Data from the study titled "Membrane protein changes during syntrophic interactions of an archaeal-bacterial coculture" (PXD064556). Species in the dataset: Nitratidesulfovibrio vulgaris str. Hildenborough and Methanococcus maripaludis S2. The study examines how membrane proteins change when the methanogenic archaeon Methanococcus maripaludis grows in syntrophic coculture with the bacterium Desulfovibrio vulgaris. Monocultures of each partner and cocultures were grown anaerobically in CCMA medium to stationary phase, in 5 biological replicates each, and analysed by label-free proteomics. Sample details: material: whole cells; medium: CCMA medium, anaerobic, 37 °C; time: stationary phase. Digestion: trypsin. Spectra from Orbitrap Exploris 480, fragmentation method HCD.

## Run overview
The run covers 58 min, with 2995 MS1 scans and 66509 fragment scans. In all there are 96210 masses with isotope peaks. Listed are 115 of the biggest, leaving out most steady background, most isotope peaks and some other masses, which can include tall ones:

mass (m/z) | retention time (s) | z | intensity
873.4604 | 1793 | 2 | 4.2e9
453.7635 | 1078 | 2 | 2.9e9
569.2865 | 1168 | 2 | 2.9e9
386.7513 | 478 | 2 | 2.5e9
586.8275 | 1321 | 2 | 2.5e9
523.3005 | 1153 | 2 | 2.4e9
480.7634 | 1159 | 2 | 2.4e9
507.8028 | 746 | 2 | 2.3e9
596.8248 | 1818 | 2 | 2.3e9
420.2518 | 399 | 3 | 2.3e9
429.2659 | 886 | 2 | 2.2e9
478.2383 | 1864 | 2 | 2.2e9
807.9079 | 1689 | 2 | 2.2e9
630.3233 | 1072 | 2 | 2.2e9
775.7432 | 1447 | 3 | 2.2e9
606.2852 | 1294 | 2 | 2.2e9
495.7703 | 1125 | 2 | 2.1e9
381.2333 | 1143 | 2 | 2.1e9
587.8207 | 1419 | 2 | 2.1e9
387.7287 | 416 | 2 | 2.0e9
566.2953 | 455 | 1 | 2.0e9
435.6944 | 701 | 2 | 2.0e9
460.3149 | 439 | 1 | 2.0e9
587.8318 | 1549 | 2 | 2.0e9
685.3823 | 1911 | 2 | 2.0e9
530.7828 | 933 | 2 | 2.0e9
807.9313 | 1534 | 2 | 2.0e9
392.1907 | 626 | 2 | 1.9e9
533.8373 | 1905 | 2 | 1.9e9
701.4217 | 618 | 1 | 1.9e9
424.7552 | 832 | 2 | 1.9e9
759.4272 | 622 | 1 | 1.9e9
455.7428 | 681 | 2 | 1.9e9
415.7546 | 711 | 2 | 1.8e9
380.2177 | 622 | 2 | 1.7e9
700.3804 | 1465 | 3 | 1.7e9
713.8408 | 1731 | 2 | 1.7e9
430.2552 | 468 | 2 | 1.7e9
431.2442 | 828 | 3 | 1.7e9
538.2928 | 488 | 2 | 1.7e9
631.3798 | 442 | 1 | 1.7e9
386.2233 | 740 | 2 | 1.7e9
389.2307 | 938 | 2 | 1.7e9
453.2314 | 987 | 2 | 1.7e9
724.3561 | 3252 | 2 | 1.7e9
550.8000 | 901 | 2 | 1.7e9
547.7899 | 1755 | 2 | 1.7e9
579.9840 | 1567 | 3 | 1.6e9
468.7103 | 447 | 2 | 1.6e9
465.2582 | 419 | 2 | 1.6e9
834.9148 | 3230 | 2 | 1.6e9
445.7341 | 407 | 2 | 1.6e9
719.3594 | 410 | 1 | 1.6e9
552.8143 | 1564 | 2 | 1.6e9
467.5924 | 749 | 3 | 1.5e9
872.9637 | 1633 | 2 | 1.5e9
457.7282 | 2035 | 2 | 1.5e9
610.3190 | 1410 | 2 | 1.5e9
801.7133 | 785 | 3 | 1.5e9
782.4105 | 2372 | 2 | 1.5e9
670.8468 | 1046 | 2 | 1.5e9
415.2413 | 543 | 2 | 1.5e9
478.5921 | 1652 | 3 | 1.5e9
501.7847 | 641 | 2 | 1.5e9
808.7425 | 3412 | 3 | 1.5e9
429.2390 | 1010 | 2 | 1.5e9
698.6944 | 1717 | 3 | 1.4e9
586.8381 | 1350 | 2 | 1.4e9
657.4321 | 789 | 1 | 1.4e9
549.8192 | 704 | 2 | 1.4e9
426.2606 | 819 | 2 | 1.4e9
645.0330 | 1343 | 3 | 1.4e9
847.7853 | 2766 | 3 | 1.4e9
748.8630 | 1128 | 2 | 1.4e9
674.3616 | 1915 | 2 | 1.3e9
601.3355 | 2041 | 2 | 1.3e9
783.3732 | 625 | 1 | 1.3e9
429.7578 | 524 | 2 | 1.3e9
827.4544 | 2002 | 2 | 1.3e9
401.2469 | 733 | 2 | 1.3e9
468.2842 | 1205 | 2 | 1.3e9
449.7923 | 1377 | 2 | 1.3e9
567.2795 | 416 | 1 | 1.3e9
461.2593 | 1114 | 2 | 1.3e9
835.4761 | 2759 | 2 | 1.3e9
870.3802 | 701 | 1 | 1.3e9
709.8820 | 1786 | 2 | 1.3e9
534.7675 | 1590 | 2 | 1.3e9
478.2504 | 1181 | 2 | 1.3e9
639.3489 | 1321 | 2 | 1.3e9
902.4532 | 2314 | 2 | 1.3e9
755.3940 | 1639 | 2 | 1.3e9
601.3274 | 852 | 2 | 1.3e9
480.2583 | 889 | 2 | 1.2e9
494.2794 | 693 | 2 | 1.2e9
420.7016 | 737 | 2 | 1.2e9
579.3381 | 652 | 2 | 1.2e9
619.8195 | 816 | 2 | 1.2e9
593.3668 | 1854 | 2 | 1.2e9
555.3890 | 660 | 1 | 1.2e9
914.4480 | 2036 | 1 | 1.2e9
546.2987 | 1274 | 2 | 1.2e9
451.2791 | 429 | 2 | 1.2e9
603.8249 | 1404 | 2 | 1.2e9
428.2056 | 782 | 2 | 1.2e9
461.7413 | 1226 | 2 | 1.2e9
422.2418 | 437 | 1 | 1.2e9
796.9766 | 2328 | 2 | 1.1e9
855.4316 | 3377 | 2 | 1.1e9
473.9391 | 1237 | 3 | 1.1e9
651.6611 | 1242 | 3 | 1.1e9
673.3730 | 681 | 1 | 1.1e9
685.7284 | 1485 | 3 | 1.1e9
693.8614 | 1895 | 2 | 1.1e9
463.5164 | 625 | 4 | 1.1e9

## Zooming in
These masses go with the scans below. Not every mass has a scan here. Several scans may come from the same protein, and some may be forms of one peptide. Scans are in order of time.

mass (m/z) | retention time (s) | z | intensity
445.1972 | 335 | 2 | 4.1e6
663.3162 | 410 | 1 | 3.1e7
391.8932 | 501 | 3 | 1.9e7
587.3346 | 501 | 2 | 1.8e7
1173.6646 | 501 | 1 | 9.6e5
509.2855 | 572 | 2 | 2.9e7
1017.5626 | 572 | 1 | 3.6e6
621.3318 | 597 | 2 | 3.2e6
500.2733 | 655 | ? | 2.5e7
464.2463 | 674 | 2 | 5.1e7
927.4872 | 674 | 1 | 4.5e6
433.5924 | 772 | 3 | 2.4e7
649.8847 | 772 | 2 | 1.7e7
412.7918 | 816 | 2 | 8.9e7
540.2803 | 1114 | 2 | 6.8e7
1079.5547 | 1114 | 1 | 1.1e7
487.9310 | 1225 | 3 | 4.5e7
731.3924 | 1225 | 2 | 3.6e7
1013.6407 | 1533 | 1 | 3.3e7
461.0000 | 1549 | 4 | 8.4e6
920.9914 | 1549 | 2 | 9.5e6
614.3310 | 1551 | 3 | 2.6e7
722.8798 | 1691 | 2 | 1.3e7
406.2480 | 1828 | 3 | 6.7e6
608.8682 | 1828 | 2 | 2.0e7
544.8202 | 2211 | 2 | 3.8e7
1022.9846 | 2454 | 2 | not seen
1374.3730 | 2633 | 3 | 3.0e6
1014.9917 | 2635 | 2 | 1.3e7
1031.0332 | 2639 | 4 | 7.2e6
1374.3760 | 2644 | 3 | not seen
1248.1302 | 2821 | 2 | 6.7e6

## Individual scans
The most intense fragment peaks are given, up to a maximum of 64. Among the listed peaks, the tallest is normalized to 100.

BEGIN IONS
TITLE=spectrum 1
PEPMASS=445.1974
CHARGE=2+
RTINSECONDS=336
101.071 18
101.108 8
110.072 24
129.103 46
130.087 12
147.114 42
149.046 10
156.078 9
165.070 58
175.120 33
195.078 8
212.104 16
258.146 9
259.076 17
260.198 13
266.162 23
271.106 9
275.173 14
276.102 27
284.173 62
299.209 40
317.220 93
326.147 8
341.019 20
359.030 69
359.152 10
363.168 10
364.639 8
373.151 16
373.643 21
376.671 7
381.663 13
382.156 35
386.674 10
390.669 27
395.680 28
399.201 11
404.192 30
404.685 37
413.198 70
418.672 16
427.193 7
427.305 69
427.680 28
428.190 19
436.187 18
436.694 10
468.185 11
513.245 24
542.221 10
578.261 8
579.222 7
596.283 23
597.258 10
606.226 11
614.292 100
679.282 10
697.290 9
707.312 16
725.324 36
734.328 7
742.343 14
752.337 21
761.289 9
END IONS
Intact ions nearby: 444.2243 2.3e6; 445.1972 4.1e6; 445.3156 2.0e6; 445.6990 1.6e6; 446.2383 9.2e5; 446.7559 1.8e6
Annotated peaks: 147.114 (y1), 284.173 (y2), 399.201 (y3), 513.245 (y4), 614.292 (y5), 276.102 (b2), 606.226 (b5), 129.103 (y1-H2O), 130.087 (y1-NH3), 266.162 (y2-H2O), 596.283 (y5-H2O), 725.324 (y6-NH3), 363.168 (y6-NH3++), 212.104 (b2-CH4SO), 259.076 (b2-NH3), 427.193 (b4-CH4SO), 542.221 (b5-CH4SO), 679.282 (b6-CH4SO), 413.198 (parent-CH4SO++), 436.187 (parent-H2O++), 468.185 (internal-TNDH), 101.071 (Imm-Q), 101.108 (Imm-K), 110.072 (Imm-H)
Proposed sequence: M(ox)QTNDHK (confidence 99%)

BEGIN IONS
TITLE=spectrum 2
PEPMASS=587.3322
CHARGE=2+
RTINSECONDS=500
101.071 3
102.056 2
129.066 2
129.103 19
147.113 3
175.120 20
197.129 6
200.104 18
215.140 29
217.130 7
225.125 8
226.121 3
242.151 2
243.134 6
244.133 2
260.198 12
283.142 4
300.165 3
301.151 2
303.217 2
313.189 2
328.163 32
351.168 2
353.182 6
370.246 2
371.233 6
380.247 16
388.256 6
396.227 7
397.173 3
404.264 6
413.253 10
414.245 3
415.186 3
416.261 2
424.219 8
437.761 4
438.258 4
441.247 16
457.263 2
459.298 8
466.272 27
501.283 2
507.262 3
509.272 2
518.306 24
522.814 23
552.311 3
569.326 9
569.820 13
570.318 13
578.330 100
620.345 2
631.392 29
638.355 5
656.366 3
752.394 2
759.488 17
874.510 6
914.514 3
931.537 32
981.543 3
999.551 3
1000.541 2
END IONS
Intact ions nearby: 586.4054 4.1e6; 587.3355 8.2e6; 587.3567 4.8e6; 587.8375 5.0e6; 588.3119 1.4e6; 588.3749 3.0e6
Annotated peaks: 175.120 (y1), 303.217 (y2), 404.264 (y3), 518.306 (y4), 631.392 (y5), 759.488 (y6), 380.247 (y6++), 874.510 (y7), 437.761 (y7++), 931.537 (y8), 466.272 (y8++), 522.814 (y9++), 243.134 (b2), 415.186 (b4), 656.366 (b6), 999.551 (b9), 501.283 (y4-NH3), 914.514 (y8-NH3), 457.263 (y8-H2O++), 225.125 (b2-H2O), 397.173 (b4-H2O), 638.355 (b6-H2O), 752.394 (b7-H2O), 981.543 (b9-H2O), 102.056 (a1), 215.140 (a2), 578.330 (parent-H2O++), 244.133 (internal-DK), 301.151 (internal-GDK)
Proposed sequence: ELGDKINTKR (confidence 90%)

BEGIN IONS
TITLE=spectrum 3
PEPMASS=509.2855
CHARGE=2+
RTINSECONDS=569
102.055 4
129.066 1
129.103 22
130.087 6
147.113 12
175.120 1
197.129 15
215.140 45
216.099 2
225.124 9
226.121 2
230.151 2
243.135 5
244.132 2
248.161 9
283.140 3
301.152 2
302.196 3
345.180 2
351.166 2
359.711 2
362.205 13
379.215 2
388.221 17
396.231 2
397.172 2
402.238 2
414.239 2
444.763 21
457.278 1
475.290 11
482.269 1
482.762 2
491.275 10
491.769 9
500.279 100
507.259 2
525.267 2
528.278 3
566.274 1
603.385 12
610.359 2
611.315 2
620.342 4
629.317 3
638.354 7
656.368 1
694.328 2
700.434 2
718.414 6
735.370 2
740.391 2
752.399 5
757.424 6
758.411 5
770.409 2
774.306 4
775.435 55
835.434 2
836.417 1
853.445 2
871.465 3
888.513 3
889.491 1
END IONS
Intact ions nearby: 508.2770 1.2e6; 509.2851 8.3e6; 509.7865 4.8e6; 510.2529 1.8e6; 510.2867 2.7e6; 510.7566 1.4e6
Against scan 2, this peptide measures about 156.09 Da lighter. Shared peaks include scan 2's b2 and b6. Shifted by that mass, divided by the ion's charge: scan 2's y4 to 362.205 (y3 here), y5 to 475.290 (y4 here), y6 to 603.385 (y5 here), y6++ to 302.196 (y5++ here), y7 to 718.414 (y6 here).
Annotated peaks: 147.113 (y1), 248.161 (y2), 362.205 (y3), 475.290 (y4), 603.385 (y5), 302.196 (y5++), 718.414 (y6), 359.711 (y6++), 775.435 (y7), 388.221 (y7++), 888.513 (y8), 444.763 (y8++), 243.135 (b2), 656.368 (b6), 770.409 (b7), 129.103 (y1-H2O), 130.087 (y1-NH3), 230.151 (y2-H2O), 345.180 (y3-NH3), 457.278 (y4-H2O), 757.424 (y7-H2O), 758.411 (y7-NH3), 379.215 (y7-H2O++), 225.124 (b2-H2O), 397.172 (b4-H2O), 525.267 (b5-H2O), 638.354 (b6-H2O), 752.399 (b7-H2O), 853.445 (b8-H2O), 102.055 (a1), 215.140 (a2), 500.279 (parent-H2O++), 216.099 (internal-NT), 244.132 (internal-DK), 301.152 (internal-GDK), 414.239 (internal-LGDK)
Proposed sequence: ELGDKINTK (confidence 99%)

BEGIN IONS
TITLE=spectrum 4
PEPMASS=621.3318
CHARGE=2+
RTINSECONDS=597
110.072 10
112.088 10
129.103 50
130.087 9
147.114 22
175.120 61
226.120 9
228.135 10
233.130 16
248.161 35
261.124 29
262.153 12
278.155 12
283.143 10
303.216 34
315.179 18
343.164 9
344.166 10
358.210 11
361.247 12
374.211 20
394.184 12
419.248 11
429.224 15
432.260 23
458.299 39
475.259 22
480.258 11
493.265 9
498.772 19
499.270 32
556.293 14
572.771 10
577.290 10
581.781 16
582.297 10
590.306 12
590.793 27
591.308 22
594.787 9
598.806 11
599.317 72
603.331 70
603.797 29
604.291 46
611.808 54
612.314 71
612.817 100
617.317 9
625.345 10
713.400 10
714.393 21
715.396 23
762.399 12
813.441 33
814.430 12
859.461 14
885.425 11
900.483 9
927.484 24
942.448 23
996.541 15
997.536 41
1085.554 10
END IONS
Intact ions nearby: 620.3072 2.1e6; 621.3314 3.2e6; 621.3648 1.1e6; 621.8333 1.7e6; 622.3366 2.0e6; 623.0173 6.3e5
Annotated peaks: 175.120 (y1), 480.258 (y4), 617.317 (y5), 813.441 (y7), 927.484 (y8), 315.179 (b3), 429.224 (b4), 625.345 (b6), 762.399 (b7), 612.817 (parent-NH3++), 110.072 (Imm-H), 112.088 (Imm-R-NH3)
Proposed sequence: TGRNPVHFGTR (confidence 99%)

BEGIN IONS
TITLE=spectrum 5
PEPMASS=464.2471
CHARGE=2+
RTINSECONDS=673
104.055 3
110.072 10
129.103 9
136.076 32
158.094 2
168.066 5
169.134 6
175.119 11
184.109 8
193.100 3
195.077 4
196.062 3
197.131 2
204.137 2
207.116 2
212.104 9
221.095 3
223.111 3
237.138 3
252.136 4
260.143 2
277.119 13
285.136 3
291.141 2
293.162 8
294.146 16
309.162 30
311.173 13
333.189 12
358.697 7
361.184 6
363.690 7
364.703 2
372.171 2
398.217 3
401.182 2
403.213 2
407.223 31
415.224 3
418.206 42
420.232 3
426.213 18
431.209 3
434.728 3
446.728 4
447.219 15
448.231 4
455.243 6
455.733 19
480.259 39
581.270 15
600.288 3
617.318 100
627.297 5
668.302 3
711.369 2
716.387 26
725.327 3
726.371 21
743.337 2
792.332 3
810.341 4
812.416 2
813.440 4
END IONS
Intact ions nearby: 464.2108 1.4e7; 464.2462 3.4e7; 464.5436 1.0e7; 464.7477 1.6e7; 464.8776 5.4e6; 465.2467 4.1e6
Against scan 4, the neutral mass is about 314.17 Da lighter. Shared peaks include scan 4's y1, y4, y5 and y7. Shifted by that mass: that scan's b6 to 311.173 (b3 here), b7 to 448.231 (b4 here).
Annotated peaks: 175.119 (y1), 333.189 (y3), 480.259 (y4), 617.318 (y5), 309.162 (y5++), 716.387 (y6), 358.697 (y6++), 813.440 (y7), 407.223 (y7++), 212.104 (b2), 311.173 (b3), 448.231 (b4), 158.094 (y1-NH3), 600.288 (y5-NH3), 398.217 (y7-H2O++), 195.077 (b2-NH3), 293.162 (b3-H2O), 294.146 (b3-NH3), 431.209 (b4-NH3), 184.109 (a2), 455.243 (parent-H2O++), 455.733 (parent-NH3++), 237.138 (internal-VH), 285.136 (internal-HF), 110.072 (Imm-H)
Proposed sequence: NPVHFGTR (confidence 99%)
Looks chimeric with: MKGYADGSYGGER (3+, m/z 464.21): 260.143 (b2), 361.184 (y3), 418.206 (y4), 581.270 (y5), 668.302 (y6), 725.327 (y7)

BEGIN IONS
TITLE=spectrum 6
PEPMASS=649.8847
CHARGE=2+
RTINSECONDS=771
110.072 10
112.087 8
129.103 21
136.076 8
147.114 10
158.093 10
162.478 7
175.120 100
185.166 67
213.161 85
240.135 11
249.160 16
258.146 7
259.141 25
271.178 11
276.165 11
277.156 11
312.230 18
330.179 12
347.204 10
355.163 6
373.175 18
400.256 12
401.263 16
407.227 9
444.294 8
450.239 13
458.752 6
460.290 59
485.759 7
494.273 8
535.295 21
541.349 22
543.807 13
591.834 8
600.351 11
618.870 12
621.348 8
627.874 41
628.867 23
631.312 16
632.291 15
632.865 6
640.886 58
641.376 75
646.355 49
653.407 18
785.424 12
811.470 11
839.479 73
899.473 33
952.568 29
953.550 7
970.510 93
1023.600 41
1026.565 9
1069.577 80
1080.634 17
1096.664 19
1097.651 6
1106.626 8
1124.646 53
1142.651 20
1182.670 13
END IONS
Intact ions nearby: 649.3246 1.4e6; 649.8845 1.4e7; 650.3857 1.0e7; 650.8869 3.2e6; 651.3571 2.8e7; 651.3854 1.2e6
Annotated peaks: 175.120 (y1), 276.165 (y2), 347.204 (y3), 460.290 (y4), 646.355 (y6), 458.752 (y8++), 494.273 (y9++), 543.807 (y10++), 600.351 (y11++), 213.161 (b2), 312.230 (b3), 653.407 (b6), 839.479 (b8), 952.568 (b9), 1023.600 (b10), 1124.646 (b11), 158.093 (y1-NH3), 259.141 (y2-NH3), 330.179 (y3-NH3), 785.424 (y7-NH3), 899.473 (y8-NH3), 450.239 (y8-NH3++), 970.510 (y9-NH3), 485.759 (y9-NH3++), 1069.577 (y10-NH3), 535.295 (y10-NH3++), 1182.670 (y11-NH3), 591.834 (y11-NH3++), 185.166 (a2), 641.376 (parent-NH3++), 112.087 (Imm-R-NH3)
Proposed sequence: VLVANRGEIATR (confidence 99%)

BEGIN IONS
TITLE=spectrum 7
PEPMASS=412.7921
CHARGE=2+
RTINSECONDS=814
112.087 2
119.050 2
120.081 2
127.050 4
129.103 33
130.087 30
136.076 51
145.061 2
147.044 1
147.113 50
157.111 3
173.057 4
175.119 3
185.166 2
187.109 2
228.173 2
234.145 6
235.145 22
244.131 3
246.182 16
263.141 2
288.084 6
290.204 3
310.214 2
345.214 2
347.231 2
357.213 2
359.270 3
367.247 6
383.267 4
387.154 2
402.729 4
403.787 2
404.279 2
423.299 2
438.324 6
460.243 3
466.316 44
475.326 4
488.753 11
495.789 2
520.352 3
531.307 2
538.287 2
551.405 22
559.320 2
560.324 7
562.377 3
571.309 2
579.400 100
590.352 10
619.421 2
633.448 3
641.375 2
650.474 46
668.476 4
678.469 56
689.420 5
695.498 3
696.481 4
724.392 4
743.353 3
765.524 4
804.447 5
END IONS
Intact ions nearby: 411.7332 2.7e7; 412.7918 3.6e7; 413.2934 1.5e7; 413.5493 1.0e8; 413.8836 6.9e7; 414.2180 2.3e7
Annotated peaks: 147.113 (y1), 246.182 (y2), 359.270 (y3), 668.476 (y6), 367.247 (b3), 466.316 (b4), 579.400 (b5), 290.204 (b5++), 678.469 (b6), 129.103 (y1-H2O), 130.087 (y1-NH3), 228.173 (y2-H2O), 562.377 (b5-NH3), 438.324 (a4), 551.405 (a5), 650.474 (a6), 403.787 (parent-H2O++), 404.279 (parent-NH3++), 310.214 (internal-PLV), 423.299 (internal-PLVL), 112.087 (Imm-R-NH3)
Proposed sequence: RPLVLVK (confidence 99%)
Looks chimeric with: YVGDDVDKISK (3+, m/z 413.55): 234.145 (y2), 263.141 (b2), 347.231 (y3), 475.326 (y4), 590.352 (y5), 689.420 (y6), 804.447 (y7)

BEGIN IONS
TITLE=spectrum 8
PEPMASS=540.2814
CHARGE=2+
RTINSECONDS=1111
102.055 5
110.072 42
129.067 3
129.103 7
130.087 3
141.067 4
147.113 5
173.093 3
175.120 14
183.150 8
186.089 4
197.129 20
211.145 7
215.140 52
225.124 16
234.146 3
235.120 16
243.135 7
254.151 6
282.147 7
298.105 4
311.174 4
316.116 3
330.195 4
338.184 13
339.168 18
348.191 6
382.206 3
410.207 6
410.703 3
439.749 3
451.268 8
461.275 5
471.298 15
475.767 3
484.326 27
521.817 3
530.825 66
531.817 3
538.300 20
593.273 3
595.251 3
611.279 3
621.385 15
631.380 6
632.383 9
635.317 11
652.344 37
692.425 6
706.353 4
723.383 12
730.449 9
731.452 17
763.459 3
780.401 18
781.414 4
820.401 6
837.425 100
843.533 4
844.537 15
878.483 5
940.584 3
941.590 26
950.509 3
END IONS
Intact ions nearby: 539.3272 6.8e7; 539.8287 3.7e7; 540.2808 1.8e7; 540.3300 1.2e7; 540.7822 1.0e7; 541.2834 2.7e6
Annotated peaks: 175.120 (y1), 338.184 (y2), 451.268 (y3), 538.300 (y4), 652.344 (y5), 723.383 (y6), 780.401 (y7), 837.425 (y8), 950.509 (y9), 243.135 (b2), 635.317 (y5-NH3), 706.353 (y6-NH3), 820.401 (y8-NH3), 410.703 (y8-NH3++), 225.124 (b2-H2O), 282.147 (b3-H2O), 339.168 (b4-H2O), 410.207 (b5-H2O), 611.279 (b7-H2O), 102.055 (a1), 215.140 (a2), 129.067 (internal-GA), 186.089 (internal-AN)
Proposed sequence: ELGGANSLYR (confidence 99%)
Looks chimeric with: HPLVGIIGGSK (2+, m/z 539.33): 147.113 (y1), 234.146 (y2), 235.120 (b2), 348.191 (y4), 461.275 (y5), 631.380 (y7), 730.449 (y8), 843.533 (y9), 940.584 (y10)

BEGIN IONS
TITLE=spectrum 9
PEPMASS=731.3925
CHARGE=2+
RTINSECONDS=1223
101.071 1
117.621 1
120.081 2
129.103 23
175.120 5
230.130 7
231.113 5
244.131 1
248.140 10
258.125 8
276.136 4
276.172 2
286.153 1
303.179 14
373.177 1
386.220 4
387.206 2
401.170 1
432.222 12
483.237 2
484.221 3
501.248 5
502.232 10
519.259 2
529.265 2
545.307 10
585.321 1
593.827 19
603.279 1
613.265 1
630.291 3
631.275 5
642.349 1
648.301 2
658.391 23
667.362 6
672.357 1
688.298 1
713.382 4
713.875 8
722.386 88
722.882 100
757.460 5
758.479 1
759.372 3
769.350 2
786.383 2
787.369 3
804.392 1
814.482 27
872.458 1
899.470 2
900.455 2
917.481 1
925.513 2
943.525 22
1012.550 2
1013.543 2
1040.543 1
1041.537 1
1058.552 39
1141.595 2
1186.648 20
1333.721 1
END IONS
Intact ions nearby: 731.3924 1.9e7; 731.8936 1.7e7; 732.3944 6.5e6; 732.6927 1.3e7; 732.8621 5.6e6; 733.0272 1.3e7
Annotated peaks: 175.120 (y1), 303.179 (y2), 432.222 (y3), 545.307 (y4), 658.391 (y5), 757.460 (y6), 814.482 (y7), 943.525 (y8), 1058.552 (y9), 1186.648 (y10), 593.827 (y10++), 1333.721 (y11), 667.362 (y11++), 276.136 (b2), 519.259 (b4), 648.301 (b5), 804.392 (b7), 917.481 (b8), 286.153 (y2-NH3), 925.513 (y8-H2O), 1040.543 (y9-H2O), 258.125 (b2-H2O), 386.220 (b3-H2O), 387.206 (b3-NH3), 501.248 (b4-H2O), 502.232 (b4-NH3), 630.291 (b5-H2O), 631.275 (b5-NH3), 688.298 (b6-NH3), 786.383 (b7-H2O), 787.369 (b7-NH3), 899.470 (b8-H2O), 900.455 (b8-NH3), 1012.550 (b9-H2O), 1013.543 (b9-NH3), 1141.595 (b10-H2O), 101.071 (a1), 248.140 (a2), 722.386 (parent-H2O++), 722.882 (parent-NH3++), 244.131 (internal-KD), 276.172 (internal-FK), 401.170 (internal-DEGV), 120.081 (Imm-F), 1041.537 (y9-H2O isotope)
Proposed sequence: QFKDEGVLIEQR (confidence 99%)

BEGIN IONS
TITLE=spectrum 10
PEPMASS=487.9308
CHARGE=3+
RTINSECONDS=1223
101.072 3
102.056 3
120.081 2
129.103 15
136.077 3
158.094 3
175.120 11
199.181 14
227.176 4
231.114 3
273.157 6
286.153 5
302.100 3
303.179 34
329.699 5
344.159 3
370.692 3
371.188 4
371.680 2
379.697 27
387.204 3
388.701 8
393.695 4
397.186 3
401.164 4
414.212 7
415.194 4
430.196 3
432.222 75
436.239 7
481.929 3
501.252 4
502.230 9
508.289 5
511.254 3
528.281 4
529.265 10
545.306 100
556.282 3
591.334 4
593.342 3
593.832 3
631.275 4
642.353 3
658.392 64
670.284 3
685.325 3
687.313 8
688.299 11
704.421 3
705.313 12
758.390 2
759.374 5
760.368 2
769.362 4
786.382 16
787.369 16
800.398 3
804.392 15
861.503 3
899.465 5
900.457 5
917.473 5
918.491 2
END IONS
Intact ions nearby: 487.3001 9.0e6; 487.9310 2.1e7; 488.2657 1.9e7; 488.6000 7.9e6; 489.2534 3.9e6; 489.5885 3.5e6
The same neutral mass as scan 9, at another charge and at about the same time. The peaks in common include that scan's b7, b8, y1, y2, y3, y4, y5 and y10++.
Annotated peaks: 175.120 (y1), 303.179 (y2), 432.222 (y3), 545.306 (y4), 273.157 (y4++), 658.392 (y5), 329.699 (y5++), 593.832 (y10++), 804.392 (b7), 917.473 (b8), 158.094 (y1-NH3), 286.153 (y2-NH3), 414.212 (y3-H2O), 415.194 (y3-NH3), 528.281 (y4-NH3), 387.204 (b3-NH3), 501.252 (b4-H2O), 502.230 (b4-NH3), 631.275 (b5-NH3), 687.313 (b6-H2O), 688.299 (b6-NH3), 344.159 (b6-H2O++), 786.382 (b7-H2O), 787.369 (b7-NH3), 393.695 (b7-H2O++), 899.465 (b8-H2O), 900.457 (b8-NH3), 101.072 (a1), 481.929 (parent-H2O+++), 199.181 (internal-LI-CO), 227.176 (internal-LI), 302.100 (internal-DEG), 430.196 (internal-KDEG), 102.056 (Imm-E), 120.081 (Imm-F)
Proposed sequence: QFKDEGVLIEQR (confidence 99%)

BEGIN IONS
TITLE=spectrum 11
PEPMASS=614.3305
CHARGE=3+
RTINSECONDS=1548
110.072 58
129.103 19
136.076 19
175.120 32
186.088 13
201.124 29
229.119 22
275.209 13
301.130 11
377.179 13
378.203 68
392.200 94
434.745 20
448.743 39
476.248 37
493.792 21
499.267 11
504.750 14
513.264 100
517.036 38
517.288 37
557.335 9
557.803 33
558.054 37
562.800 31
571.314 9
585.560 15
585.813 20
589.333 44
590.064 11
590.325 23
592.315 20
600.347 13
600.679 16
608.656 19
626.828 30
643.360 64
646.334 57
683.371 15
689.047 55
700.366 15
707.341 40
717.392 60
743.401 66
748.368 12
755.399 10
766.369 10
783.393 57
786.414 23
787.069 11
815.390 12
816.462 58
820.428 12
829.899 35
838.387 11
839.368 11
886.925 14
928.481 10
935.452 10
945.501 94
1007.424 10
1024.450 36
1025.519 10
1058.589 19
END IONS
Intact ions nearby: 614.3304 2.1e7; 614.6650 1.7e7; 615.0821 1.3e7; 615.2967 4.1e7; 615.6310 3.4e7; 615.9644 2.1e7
Annotated peaks: 175.120 (y1), 377.179 (y3), 476.248 (y4), 589.333 (y5), 717.392 (y6), 816.462 (y7), 945.501 (y8), 1058.589 (y9), 646.334 (b5), 783.393 (b6), 392.200 (b6++), 448.743 (b7++), 1025.519 (b8), 513.264 (b8++), 562.800 (b9++), 626.828 (b10++), 683.371 (b11++), 700.366 (y6-NH3), 928.481 (y8-NH3), 766.369 (b6-NH3), 504.750 (b8-NH3++), 755.399 (a6), 608.656 (parent-NH3+++), 201.124 (internal-EV-CO), 229.119 (internal-EV), 110.072 (Imm-H)
Proposed sequence: IRDFNHLEVQIVSDR (confidence 99%)
Looks chimeric with: ANYDRFAADIDAMDKK (3+, m/z 615.30): 186.088 (b2), 275.209 (y2), 592.315 (y5), 707.341 (y6), 820.428 (y7), 838.387 (b7), 935.452 (y8), 1024.450 (b9)

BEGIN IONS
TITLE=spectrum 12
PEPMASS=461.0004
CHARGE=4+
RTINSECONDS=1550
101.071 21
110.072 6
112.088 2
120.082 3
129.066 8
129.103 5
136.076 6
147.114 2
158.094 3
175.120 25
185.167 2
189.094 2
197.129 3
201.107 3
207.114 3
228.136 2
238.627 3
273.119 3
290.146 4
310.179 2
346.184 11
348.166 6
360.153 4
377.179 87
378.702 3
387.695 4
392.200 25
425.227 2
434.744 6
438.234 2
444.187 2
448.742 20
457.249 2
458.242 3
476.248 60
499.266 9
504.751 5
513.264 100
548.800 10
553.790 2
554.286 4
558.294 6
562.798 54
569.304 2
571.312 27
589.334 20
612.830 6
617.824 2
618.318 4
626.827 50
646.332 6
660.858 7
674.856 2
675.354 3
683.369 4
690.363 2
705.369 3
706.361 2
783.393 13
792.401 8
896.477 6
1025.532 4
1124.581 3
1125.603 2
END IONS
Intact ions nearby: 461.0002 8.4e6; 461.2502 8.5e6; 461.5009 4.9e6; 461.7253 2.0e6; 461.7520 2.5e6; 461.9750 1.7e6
Same neutral mass as scan 11, at another charge and at about the same time. Shared peaks include that scan's b8++, b9++, b10++, b11++, y1, y3, y4 and y5.
Annotated peaks: 175.120 (y1), 290.146 (y2), 377.179 (y3), 189.094 (y3++), 476.248 (y4), 238.627 (y4++), 589.334 (y5), 646.332 (b5), 783.393 (b6), 392.200 (b6++), 896.477 (b7), 448.742 (b7++), 513.264 (b8++), 1124.581 (b9), 562.798 (b9++), 626.827 (b10++), 683.369 (b11++), 158.094 (y1-NH3), 273.119 (y2-NH3), 360.153 (y3-NH3), 458.242 (y4-H2O), 504.751 (b8-NH3++), 553.790 (b9-H2O++), 554.286 (b9-NH3++), 617.824 (b10-H2O++), 618.318 (b10-NH3++), 674.856 (b11-NH3++), 228.136 (internal-VQ), 101.071 (Imm-Q), 110.072 (Imm-H), 112.088 (Imm-R-NH3), 120.082 (Imm-F), 675.354 (b11-NH3++ isotope)
Proposed sequence: IRDFNHLEVQIVSDR (confidence 99%)

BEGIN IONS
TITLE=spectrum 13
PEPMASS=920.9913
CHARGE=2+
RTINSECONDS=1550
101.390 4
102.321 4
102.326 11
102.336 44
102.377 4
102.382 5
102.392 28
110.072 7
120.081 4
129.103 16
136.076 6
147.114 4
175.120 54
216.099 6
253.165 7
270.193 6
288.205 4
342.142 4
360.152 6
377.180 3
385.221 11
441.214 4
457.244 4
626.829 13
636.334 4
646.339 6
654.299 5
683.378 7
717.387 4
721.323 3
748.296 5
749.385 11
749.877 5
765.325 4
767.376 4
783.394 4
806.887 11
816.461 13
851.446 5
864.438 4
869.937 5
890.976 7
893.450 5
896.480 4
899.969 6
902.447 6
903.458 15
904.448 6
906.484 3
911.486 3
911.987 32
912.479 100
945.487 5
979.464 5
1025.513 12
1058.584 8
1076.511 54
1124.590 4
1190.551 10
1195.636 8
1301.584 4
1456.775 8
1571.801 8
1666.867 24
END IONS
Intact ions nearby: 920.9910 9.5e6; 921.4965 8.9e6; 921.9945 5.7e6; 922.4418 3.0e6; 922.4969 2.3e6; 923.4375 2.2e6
The same neutral mass as scan 11, at another charge and at about the same time. Recurring here: that scan's b10++, b11++, y1, y3, y6, y7, y8 and y9.
Annotated peaks: 175.120 (y1), 377.180 (y3), 717.387 (y6), 816.461 (y7), 945.487 (y8), 1058.584 (y9), 1195.636 (y10), 1456.775 (y12), 1571.801 (y13), 864.438 (y14++), 270.193 (b2), 385.221 (b3), 646.339 (b5), 783.394 (b6), 896.480 (b7), 1025.513 (b8), 1124.590 (b9), 626.829 (b10++), 683.378 (b11++), 1666.867 (b14), 360.152 (y3-NH3), 253.165 (b2-NH3), 911.987 (parent-H2O++), 912.479 (parent-NH3++), 110.072 (Imm-H), 120.081 (Imm-F)
Proposed sequence: IRDFNHLEVQIVSDR (confidence 99%)

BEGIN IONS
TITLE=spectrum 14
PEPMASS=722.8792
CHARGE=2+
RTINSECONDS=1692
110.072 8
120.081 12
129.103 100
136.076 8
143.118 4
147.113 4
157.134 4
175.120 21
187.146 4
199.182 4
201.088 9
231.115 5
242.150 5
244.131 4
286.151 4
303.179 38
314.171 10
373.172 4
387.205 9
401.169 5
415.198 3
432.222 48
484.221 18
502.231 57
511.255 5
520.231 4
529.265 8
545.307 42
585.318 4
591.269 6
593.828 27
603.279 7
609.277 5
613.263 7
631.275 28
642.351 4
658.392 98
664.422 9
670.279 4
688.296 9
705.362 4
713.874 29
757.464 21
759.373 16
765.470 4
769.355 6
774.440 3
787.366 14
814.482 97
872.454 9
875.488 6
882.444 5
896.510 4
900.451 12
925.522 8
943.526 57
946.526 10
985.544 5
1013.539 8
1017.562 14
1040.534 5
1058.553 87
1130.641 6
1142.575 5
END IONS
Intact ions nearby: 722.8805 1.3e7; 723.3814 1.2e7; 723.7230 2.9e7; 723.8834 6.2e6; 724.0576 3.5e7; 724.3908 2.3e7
Against scan 9, this peptide measures about 17.03 Da lighter. Recurring here: that scan's y3, y4, y5, y6, y7, y8, y9 and y10++. Moved by the same mass: that scan's b4 to 502.231, b5 to 631.275, b7 to 787.366, b8 to 900.451.
Annotated peaks: 175.120 (y1), 303.179 (y2), 432.222 (y3), 545.307 (y4), 658.392 (y5), 757.464 (y6), 814.482 (y7), 943.526 (y8), 1058.553 (y9), 593.828 (y10++), 387.205 (b3), 502.231 (b4), 631.275 (b5), 688.296 (b6), 787.366 (b7), 900.451 (b8), 1013.539 (b9), 1142.575 (b10), 286.151 (y2-NH3), 415.198 (y3-NH3), 925.522 (y8-H2O), 1040.534 (y9-H2O), 585.318 (y10-NH3++), 484.221 (b4-H2O), 613.263 (b5-H2O), 670.279 (b6-H2O), 769.355 (b7-H2O), 882.444 (b8-H2O), 231.115 (a2), 603.279 (a5), 759.373 (a7), 872.454 (a8), 985.544 (a9), 713.874 (parent-H2O++), 244.131 (internal-KD), 373.172 (internal-KDE), 401.169 (internal-DEGV), 120.081 (Imm-F)
Proposed sequence: (pyro)-QFKDEGVLIEQR (confidence 99%)

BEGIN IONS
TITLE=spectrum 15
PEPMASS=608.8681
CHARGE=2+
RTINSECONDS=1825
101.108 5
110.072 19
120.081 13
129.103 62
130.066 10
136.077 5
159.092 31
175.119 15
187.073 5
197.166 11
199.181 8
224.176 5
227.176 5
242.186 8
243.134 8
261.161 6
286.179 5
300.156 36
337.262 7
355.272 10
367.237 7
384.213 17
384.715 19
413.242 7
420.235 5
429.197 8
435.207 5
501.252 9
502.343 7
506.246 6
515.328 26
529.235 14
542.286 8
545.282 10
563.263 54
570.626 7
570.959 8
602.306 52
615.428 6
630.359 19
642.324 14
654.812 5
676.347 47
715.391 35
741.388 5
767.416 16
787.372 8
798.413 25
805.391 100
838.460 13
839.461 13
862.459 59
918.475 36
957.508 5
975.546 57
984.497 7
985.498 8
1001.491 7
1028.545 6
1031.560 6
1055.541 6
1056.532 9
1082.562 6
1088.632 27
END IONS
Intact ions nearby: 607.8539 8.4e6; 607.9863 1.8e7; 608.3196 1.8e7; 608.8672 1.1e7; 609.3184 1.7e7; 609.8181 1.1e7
Annotated peaks: 175.119 (y1), 545.282 (y4), 602.306 (y5), 715.391 (y6), 862.459 (y7), 975.546 (y8), 1088.632 (y9), 242.186 (b2), 355.272 (b3), 502.343 (b4), 615.428 (b5), 224.176 (b2-H2O), 337.262 (b3-H2O), 101.108 (a1), 120.081 (Imm-F), 159.092 (Imm-W)
Proposed sequence: KLIFIGPSWR (confidence 99%)
Looks chimeric with: AARDDIVGWAHDVRGAI (3+, m/z 607.98): 529.235 (b5), 630.359 (y6), 642.324 (b6), 741.388 (b7), 767.416 (y7), 798.413 (b8), 838.460 (y8), 984.497 (b9)

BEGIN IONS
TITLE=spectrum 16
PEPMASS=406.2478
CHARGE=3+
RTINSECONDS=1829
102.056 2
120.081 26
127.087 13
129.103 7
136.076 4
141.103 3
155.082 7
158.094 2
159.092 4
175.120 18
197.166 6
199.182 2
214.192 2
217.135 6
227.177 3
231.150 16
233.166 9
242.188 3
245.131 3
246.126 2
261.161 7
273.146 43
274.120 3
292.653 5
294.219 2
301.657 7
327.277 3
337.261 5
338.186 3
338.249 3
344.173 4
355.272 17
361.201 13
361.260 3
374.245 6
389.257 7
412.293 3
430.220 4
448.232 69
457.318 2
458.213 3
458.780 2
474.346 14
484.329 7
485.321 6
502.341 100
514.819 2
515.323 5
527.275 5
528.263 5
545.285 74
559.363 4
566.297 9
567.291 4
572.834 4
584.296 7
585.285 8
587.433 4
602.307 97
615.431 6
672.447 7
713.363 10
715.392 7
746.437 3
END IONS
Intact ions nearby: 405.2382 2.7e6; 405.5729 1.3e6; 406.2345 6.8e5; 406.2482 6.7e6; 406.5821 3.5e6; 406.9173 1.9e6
Same neutral mass as scan 15, in a different charge state and at about the same time. Shared peaks include scan 15's b2, b3, b4, b5, y1, y4, y5 and y6.
Annotated peaks: 175.120 (y1), 361.201 (y2), 448.232 (y3), 545.285 (y4), 273.146 (y4++), 602.307 (y5), 301.657 (y5++), 715.392 (y6), 242.188 (b2), 355.272 (b3), 502.341 (b4), 615.431 (b5), 672.447 (b6), 158.094 (y1-NH3), 344.173 (y2-NH3), 430.220 (y3-H2O), 527.275 (y4-H2O), 528.263 (y4-NH3), 584.296 (y5-H2O), 585.285 (y5-NH3), 292.653 (y5-H2O++), 337.261 (b3-H2O), 338.249 (b3-NH3), 484.329 (b4-H2O), 214.192 (a2), 327.277 (a3), 474.346 (a4), 587.433 (a5), 127.087 (internal-GP-CO), 155.082 (internal-GP), 199.182 (internal-LI-CO), 227.177 (internal-LI), 233.166 (internal-IF-CO), 246.126 (internal-SW-CO), 261.161 (internal-IF), 274.120 (internal-SW), 374.245 (internal-LIF), 120.081 (Imm-F), 159.092 (Imm-W)
Proposed sequence: KLIFIGPSWR (confidence 99%)

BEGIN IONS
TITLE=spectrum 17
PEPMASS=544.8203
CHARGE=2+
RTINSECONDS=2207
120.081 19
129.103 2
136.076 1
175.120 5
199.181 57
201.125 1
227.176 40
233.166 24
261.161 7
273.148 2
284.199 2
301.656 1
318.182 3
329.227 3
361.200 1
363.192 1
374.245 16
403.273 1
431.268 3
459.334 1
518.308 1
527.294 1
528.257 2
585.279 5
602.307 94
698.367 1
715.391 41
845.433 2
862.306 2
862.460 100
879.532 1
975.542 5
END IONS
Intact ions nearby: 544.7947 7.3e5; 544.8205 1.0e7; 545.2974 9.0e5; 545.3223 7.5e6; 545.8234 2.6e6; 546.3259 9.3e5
Compared with scan 16, the neutral mass is about 128.10 Da lighter. Recurring here: scan 16's y1, y2, y4++, y5, y5++ and y6. Moved by the same mass: scan 16's b3 to 227.176 (b2 here), b4 to 374.245 (b3 here).
Annotated peaks: 175.120 (y1), 361.200 (y2), 273.148 (y4++), 602.307 (y5), 301.656 (y5++), 715.391 (y6), 862.460 (y7), 975.542 (y8), 227.176 (b2), 374.245 (b3), 528.257 (y4-NH3), 585.279 (y5-NH3), 698.367 (y6-NH3), 845.433 (y7-NH3), 199.181 (a2), 233.166 (internal-IF-CO), 261.161 (internal-IF), 318.182 (internal-FIG), 431.268 (internal-IFIG), 120.081 (Imm-F)
Proposed sequence: LIFIGPSWR (confidence 99%)

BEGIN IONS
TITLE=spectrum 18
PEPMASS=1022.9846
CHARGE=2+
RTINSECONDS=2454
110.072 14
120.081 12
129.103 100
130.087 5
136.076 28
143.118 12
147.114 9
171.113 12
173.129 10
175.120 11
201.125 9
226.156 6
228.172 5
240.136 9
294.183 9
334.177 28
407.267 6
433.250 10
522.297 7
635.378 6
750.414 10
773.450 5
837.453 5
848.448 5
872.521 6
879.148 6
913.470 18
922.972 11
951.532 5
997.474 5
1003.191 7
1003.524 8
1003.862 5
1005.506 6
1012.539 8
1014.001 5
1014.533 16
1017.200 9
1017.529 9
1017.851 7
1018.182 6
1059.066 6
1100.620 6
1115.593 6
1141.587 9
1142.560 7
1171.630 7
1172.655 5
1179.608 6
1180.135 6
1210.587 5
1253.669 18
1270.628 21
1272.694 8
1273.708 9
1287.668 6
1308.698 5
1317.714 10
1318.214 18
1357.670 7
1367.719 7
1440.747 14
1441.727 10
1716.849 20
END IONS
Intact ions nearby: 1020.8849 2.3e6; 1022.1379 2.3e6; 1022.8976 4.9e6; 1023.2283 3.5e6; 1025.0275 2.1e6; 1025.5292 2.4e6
Annotated peaks: 147.114 (y1), 294.183 (y2), 407.267 (y3), 522.297 (y4), 635.378 (y5), 750.414 (y6), 913.470 (y7), 1012.539 (y8), 1141.587 (y9), 1270.628 (y10), 1440.747 (y12), 129.103 (y1-H2O), 130.087 (y1-NH3), 120.081 (Imm-F), 136.076 (Imm-Y)
Proposed sequence: ASAGGGGM(ox)GIEEVYDLDLFK (confidence 99%)

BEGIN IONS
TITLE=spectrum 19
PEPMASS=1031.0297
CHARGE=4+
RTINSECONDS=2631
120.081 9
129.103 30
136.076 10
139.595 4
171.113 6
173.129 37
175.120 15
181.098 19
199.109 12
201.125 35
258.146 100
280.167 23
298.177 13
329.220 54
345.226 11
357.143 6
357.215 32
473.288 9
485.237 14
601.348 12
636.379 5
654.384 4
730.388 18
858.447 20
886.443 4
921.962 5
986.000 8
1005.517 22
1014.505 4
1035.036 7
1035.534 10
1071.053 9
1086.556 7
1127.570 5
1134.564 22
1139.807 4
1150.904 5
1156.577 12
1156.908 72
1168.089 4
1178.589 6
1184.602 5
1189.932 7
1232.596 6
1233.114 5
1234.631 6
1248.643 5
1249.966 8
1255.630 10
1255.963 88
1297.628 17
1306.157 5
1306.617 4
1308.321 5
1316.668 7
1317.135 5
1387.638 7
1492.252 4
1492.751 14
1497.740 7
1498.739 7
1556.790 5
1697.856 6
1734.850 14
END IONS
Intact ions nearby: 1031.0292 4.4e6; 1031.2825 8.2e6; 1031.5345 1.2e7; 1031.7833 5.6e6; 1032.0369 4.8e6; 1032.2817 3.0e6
Annotated peaks: 175.120 (y1), 345.226 (y3), 473.288 (y4), 601.348 (y5), 730.388 (y6), 858.447 (y7), 1005.517 (y8), 1134.564 (y9), 1297.628 (y10), 1497.740 (y12), 1492.252 (y25++), 1156.577 (y30+++), 1255.630 (y33+++), 201.125 (b2), 258.146 (b3), 357.215 (b4), 654.384 (b7), 1035.036 (b20++), 1248.643 (b24++), 636.379 (b7-H2O), 173.129 (a2), 329.220 (a4), 171.113 (internal-LG), 181.098 (internal-PT-H2O), 199.109 (internal-PT), 280.167 (internal-VPT-H2O), 298.177 (internal-VPT), 357.143 (internal-PGSD), 485.237 (internal-PGSDK), 120.081 (Imm-F), 136.076 (Imm-Y), 1035.534 (b20++ isotope), 1492.751 (y25++ isotope), 1498.739 (y12 isotope)
Proposed sequence: SLGVPTVPGSDKPIYDELEAEKVAQSLYEFQEQQGIR (confidence 90%)

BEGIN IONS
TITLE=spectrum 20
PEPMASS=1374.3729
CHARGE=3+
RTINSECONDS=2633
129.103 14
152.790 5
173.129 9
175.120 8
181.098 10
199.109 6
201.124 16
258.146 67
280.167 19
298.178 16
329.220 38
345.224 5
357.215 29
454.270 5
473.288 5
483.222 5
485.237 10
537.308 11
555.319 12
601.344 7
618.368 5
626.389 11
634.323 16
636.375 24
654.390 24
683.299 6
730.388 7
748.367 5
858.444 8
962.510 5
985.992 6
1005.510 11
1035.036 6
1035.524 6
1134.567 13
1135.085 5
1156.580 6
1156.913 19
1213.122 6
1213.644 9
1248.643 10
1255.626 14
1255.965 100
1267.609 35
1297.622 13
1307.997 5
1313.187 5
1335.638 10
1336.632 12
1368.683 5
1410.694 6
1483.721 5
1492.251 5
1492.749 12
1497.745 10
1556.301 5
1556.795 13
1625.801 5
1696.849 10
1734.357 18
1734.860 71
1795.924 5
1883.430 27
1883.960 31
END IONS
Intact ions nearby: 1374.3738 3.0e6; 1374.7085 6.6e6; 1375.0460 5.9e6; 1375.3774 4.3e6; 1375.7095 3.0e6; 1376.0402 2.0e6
Same neutral mass as scan 19, at another charge and at about the same time. The peaks in common include that scan's y5, y6, y7, y8, y9, y10, y12 and y25++.
Annotated peaks: 175.120 (y1), 345.224 (y3), 473.288 (y4), 601.344 (y5), 730.388 (y6), 858.444 (y7), 1005.510 (y8), 1134.567 (y9), 1297.622 (y10), 1410.694 (y11), 1497.745 (y12), 1625.801 (y13), 1696.849 (y14), 1795.924 (y15), 962.510 (y16++), 1492.251 (y25++), 1556.301 (y26++), 1734.357 (y30++), 201.124 (b2), 258.146 (b3), 357.215 (b4), 454.270 (b5), 555.319 (b6), 654.390 (b7), 1035.036 (b20++), 1213.122 (b23++), 1248.643 (b24++), 1483.721 (y25-NH3++), 537.308 (b6-H2O), 636.375 (b7-H2O), 173.129 (a2), 329.220 (a4), 626.389 (a7), 1368.683 (parent-NH3+++), 181.098 (internal-PT-H2O), 199.109 (internal-PT), 280.167 (internal-VPT-H2O), 298.178 (internal-VPT), 485.237 (internal-PGSDK), 1492.749 (y25++ isotope), 1556.795 (y26++ isotope), 1734.860 (y30++ isotope)
Proposed sequence: SLGVPTVPGSDKPIYDELEAEKVAQSLYEFQEQQGIR (confidence 99%)

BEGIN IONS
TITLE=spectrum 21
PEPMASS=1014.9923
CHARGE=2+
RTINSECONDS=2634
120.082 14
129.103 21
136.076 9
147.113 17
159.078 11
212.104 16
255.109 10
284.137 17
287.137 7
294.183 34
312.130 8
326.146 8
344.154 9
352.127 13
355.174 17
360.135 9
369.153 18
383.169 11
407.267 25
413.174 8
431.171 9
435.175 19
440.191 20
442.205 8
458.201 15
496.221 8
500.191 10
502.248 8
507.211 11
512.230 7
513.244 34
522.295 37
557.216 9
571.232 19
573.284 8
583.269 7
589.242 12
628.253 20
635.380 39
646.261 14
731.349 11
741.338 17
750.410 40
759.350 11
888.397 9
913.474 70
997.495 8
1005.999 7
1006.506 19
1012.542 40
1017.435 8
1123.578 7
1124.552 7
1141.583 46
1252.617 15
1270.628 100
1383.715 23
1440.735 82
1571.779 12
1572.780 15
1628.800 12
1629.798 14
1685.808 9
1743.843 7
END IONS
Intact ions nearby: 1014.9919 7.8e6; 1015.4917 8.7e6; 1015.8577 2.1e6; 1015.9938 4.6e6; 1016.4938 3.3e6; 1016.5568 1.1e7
Compared with scan 18, this peptide measures about 15.98 Da lighter. The peaks in common include scan 18's y4, y5, y6, y7, y8, y9, y10 and y12.
Annotated peaks: 147.113 (y1), 294.183 (y2), 407.267 (y3), 522.295 (y4), 635.380 (y5), 750.410 (y6), 913.474 (y7), 1012.542 (y8), 1141.583 (y9), 1270.628 (y10), 1383.715 (y11), 1440.735 (y12), 1571.779 (y13), 1628.800 (y14), 1685.808 (y15), 159.078 (b2), 287.137 (b4), 344.154 (b5), 458.201 (b7), 589.242 (b8), 646.261 (b9), 759.350 (b10), 888.397 (b11), 1017.435 (b12), 129.103 (y1-H2O), 1123.578 (y9-H2O), 1124.552 (y9-NH3), 1252.617 (y10-H2O), 212.104 (b3-H2O), 326.146 (b5-H2O), 383.169 (b6-H2O), 440.191 (b7-H2O), 571.232 (b8-H2O), 628.253 (b9-H2O), 741.338 (b10-H2O), 507.211 (internal-EVYD), 120.082 (Imm-F), 136.076 (Imm-Y), 1572.780 (y13 isotope), 1629.798 (y14 isotope)
Proposed sequence: ASAGGGGMGIEEVYDLDLFK (confidence 99%)

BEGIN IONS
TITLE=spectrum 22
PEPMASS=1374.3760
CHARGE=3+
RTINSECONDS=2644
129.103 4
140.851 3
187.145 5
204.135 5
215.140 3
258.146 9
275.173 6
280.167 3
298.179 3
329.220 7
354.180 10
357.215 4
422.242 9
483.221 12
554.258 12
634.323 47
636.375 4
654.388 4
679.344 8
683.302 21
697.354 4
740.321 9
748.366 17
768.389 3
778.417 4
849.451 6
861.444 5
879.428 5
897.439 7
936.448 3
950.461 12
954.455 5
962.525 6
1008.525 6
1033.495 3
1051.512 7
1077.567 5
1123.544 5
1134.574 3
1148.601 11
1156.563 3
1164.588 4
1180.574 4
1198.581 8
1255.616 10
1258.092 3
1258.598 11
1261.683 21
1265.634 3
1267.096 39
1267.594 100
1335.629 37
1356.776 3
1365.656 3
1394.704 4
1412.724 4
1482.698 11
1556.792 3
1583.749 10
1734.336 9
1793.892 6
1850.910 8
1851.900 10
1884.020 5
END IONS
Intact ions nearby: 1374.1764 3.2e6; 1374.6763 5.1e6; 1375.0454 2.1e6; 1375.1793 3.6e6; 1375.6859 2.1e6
The same precursor as scan 20 and at about the same time. The peaks in common include scan 20's b3, b4, b7, y9 and y30++.
Annotated peaks: 1134.574 (y9), 1734.336 (y30++), 258.146 (b3), 357.215 (b4), 654.388 (b7), 1412.724 (b27++), 697.354 (y11-NH3++), 636.375 (b7-H2O), 329.220 (a4)
Proposed sequence: SLGVPTVPGSDKPIYDELEAEKVAQSLYEFQEQQGIR (confidence 60%)
Looks chimeric with: TIPAGQEAEGPITFPDDFLNPDFAGK (2+, m/z 1374.17): 204.135 (y2), 215.140 (b2), 275.173 (y3), 422.242 (y4), 634.323 (y6), 748.366 (y7), 768.389 (b8), 897.439 (b9), 954.455 (b10), 1008.525 (y9), 1051.512 (b11), 1123.544 (y10), 1164.588 (b12), 1335.629 (y12), 1482.698 (y13), 1583.749 (y14), 1793.892 (y16), 1850.910 (y17)

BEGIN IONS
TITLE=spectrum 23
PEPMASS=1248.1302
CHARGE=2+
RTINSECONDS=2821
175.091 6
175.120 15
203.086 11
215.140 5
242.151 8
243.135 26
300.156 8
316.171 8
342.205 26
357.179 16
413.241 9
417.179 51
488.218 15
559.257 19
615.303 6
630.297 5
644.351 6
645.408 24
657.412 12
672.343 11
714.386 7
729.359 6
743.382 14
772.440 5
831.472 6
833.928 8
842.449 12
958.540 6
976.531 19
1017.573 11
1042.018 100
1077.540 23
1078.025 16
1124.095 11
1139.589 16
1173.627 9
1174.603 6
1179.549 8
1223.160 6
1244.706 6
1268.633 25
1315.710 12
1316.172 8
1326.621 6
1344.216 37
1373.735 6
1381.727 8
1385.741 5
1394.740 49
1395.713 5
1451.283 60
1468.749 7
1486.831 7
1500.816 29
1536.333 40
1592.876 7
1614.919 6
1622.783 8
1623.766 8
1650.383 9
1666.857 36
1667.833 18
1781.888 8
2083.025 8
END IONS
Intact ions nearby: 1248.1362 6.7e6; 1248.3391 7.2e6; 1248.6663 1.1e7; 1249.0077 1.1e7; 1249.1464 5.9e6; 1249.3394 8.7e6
Annotated peaks: 175.120 (y1), 657.412 (y6), 772.440 (y7), 976.531 (y9), 1139.589 (y10), 1268.633 (y11), 1381.727 (y12), 1468.749 (y13), 1666.857 (y15), 833.928 (y15++), 1781.888 (y16), 2083.025 (y19), 1042.018 (y19++), 1077.540 (y20++), 243.135 (b2), 342.205 (b3), 413.241 (b4), 714.386 (b7), 215.140 (a2), 300.156 (internal-EVA), 417.179 (internal-PGFD)
Proposed sequence: IEVAPGFDPTSIEYGFDAAQVLR (confidence 99%)
Looks chimeric with: AMLQDIAVLTGGQVVSEDMGIKLENISVADLGTAKR (3+, m/z 1248.34): 203.086 (b2), 316.171 (b3), 559.257 (b5), 645.408 (y6), 672.343 (b6), 743.382 (b7), 831.472 (y8), 842.449 (b8), 1017.573 (y10), 1244.706 (y12), 1486.831 (y14), 1614.919 (y15)

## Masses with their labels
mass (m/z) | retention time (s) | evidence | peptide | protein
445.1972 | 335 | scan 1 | M(ox)QTNDHK | biotin carboxylase (Q729X1)
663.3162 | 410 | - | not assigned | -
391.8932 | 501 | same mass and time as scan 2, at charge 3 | ELGDKINTKR | biotin carboxylase (Q729X1)
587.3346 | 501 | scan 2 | ELGDKINTKR | biotin carboxylase (Q729X1)
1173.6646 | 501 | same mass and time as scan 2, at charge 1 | ELGDKINTKR | biotin carboxylase (Q729X1)
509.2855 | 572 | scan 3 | ELGDKINTK | biotin carboxylase (Q729X1)
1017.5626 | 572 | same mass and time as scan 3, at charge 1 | ELGDKINTK | biotin carboxylase (Q729X1)
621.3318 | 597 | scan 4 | TGRNPVHFGTR | biotin carboxylase (Q729X1)
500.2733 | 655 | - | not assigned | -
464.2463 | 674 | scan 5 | NPVHFGTR | biotin carboxylase (Q729X1)
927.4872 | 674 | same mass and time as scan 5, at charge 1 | NPVHFGTR | biotin carboxylase (Q729X1)
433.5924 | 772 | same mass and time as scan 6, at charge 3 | VLVANRGEIATR | biotin carboxylase (Q729X1)
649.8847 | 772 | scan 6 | VLVANRGEIATR | biotin carboxylase (Q729X1)
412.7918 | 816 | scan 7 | RPLVLVK | biotin carboxylase (Q729X1)
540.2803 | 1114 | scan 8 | ELGGANSLYR | biotin carboxylase (Q729X1)
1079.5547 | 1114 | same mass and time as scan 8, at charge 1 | ELGGANSLYR | biotin carboxylase (Q729X1)
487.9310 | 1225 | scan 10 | QFKDEGVLIEQR | biotin carboxylase (Q729X1)
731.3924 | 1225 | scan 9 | QFKDEGVLIEQR | biotin carboxylase (Q729X1)
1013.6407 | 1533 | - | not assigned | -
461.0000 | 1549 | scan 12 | IRDFNHLEVQIVSDR | biotin carboxylase (Q729X1)
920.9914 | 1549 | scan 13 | IRDFNHLEVQIVSDR | biotin carboxylase (Q729X1)
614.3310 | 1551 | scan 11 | IRDFNHLEVQIVSDR | biotin carboxylase (Q729X1)
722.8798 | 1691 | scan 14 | (pyro)-QFKDEGVLIEQR | biotin carboxylase (Q729X1)
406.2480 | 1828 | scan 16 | KLIFIGPSWR | biotin carboxylase (Q729X1)
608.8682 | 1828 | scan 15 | KLIFIGPSWR | biotin carboxylase (Q729X1)
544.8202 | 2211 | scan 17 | LIFIGPSWR | biotin carboxylase (Q729X1)
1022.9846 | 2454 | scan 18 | ASAGGGGM(ox)GIEEVYDLDLFK | biotin carboxylase (Q729X1)
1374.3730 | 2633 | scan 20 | SLGVPTVPGSDKPIYDELEAEKVAQSLYEFQEQQGIR | biotin carboxylase (Q729X1)
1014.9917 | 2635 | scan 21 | ASAGGGGMGIEEVYDLDLFK | biotin carboxylase (Q729X1)
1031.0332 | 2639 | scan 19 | SLGVPTVPGSDKPIYDELEAEKVAQSLYEFQEQQGIR | biotin carboxylase (Q729X1)
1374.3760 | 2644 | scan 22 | SLGVPTVPGSDKPIYDELEAEKVAQSLYEFQEQQGIR (uncertain) | biotin carboxylase (Q729X1), if the peptide is right
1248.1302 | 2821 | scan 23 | IEVAPGFDPTSIEYGFDAAQVLR | biotin carboxylase (Q729X1)

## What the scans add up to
- Scans 1, 2, 3, 4, 5, 6, 7, 8, 9, 10, 11, 12, 13, 14, 15, 16, 17, 18, 19, 20, 21 and 23: 15 peptides of biotin carboxylase (DVU_2226, Q729X1, Nitratidesulfovibrio vulgaris). These scans cover residues 1-19, 50-59, 104-113, 117-126, 130-193, 206-243 and 256-278 of its 471 residues. Scan 22 may belong here too.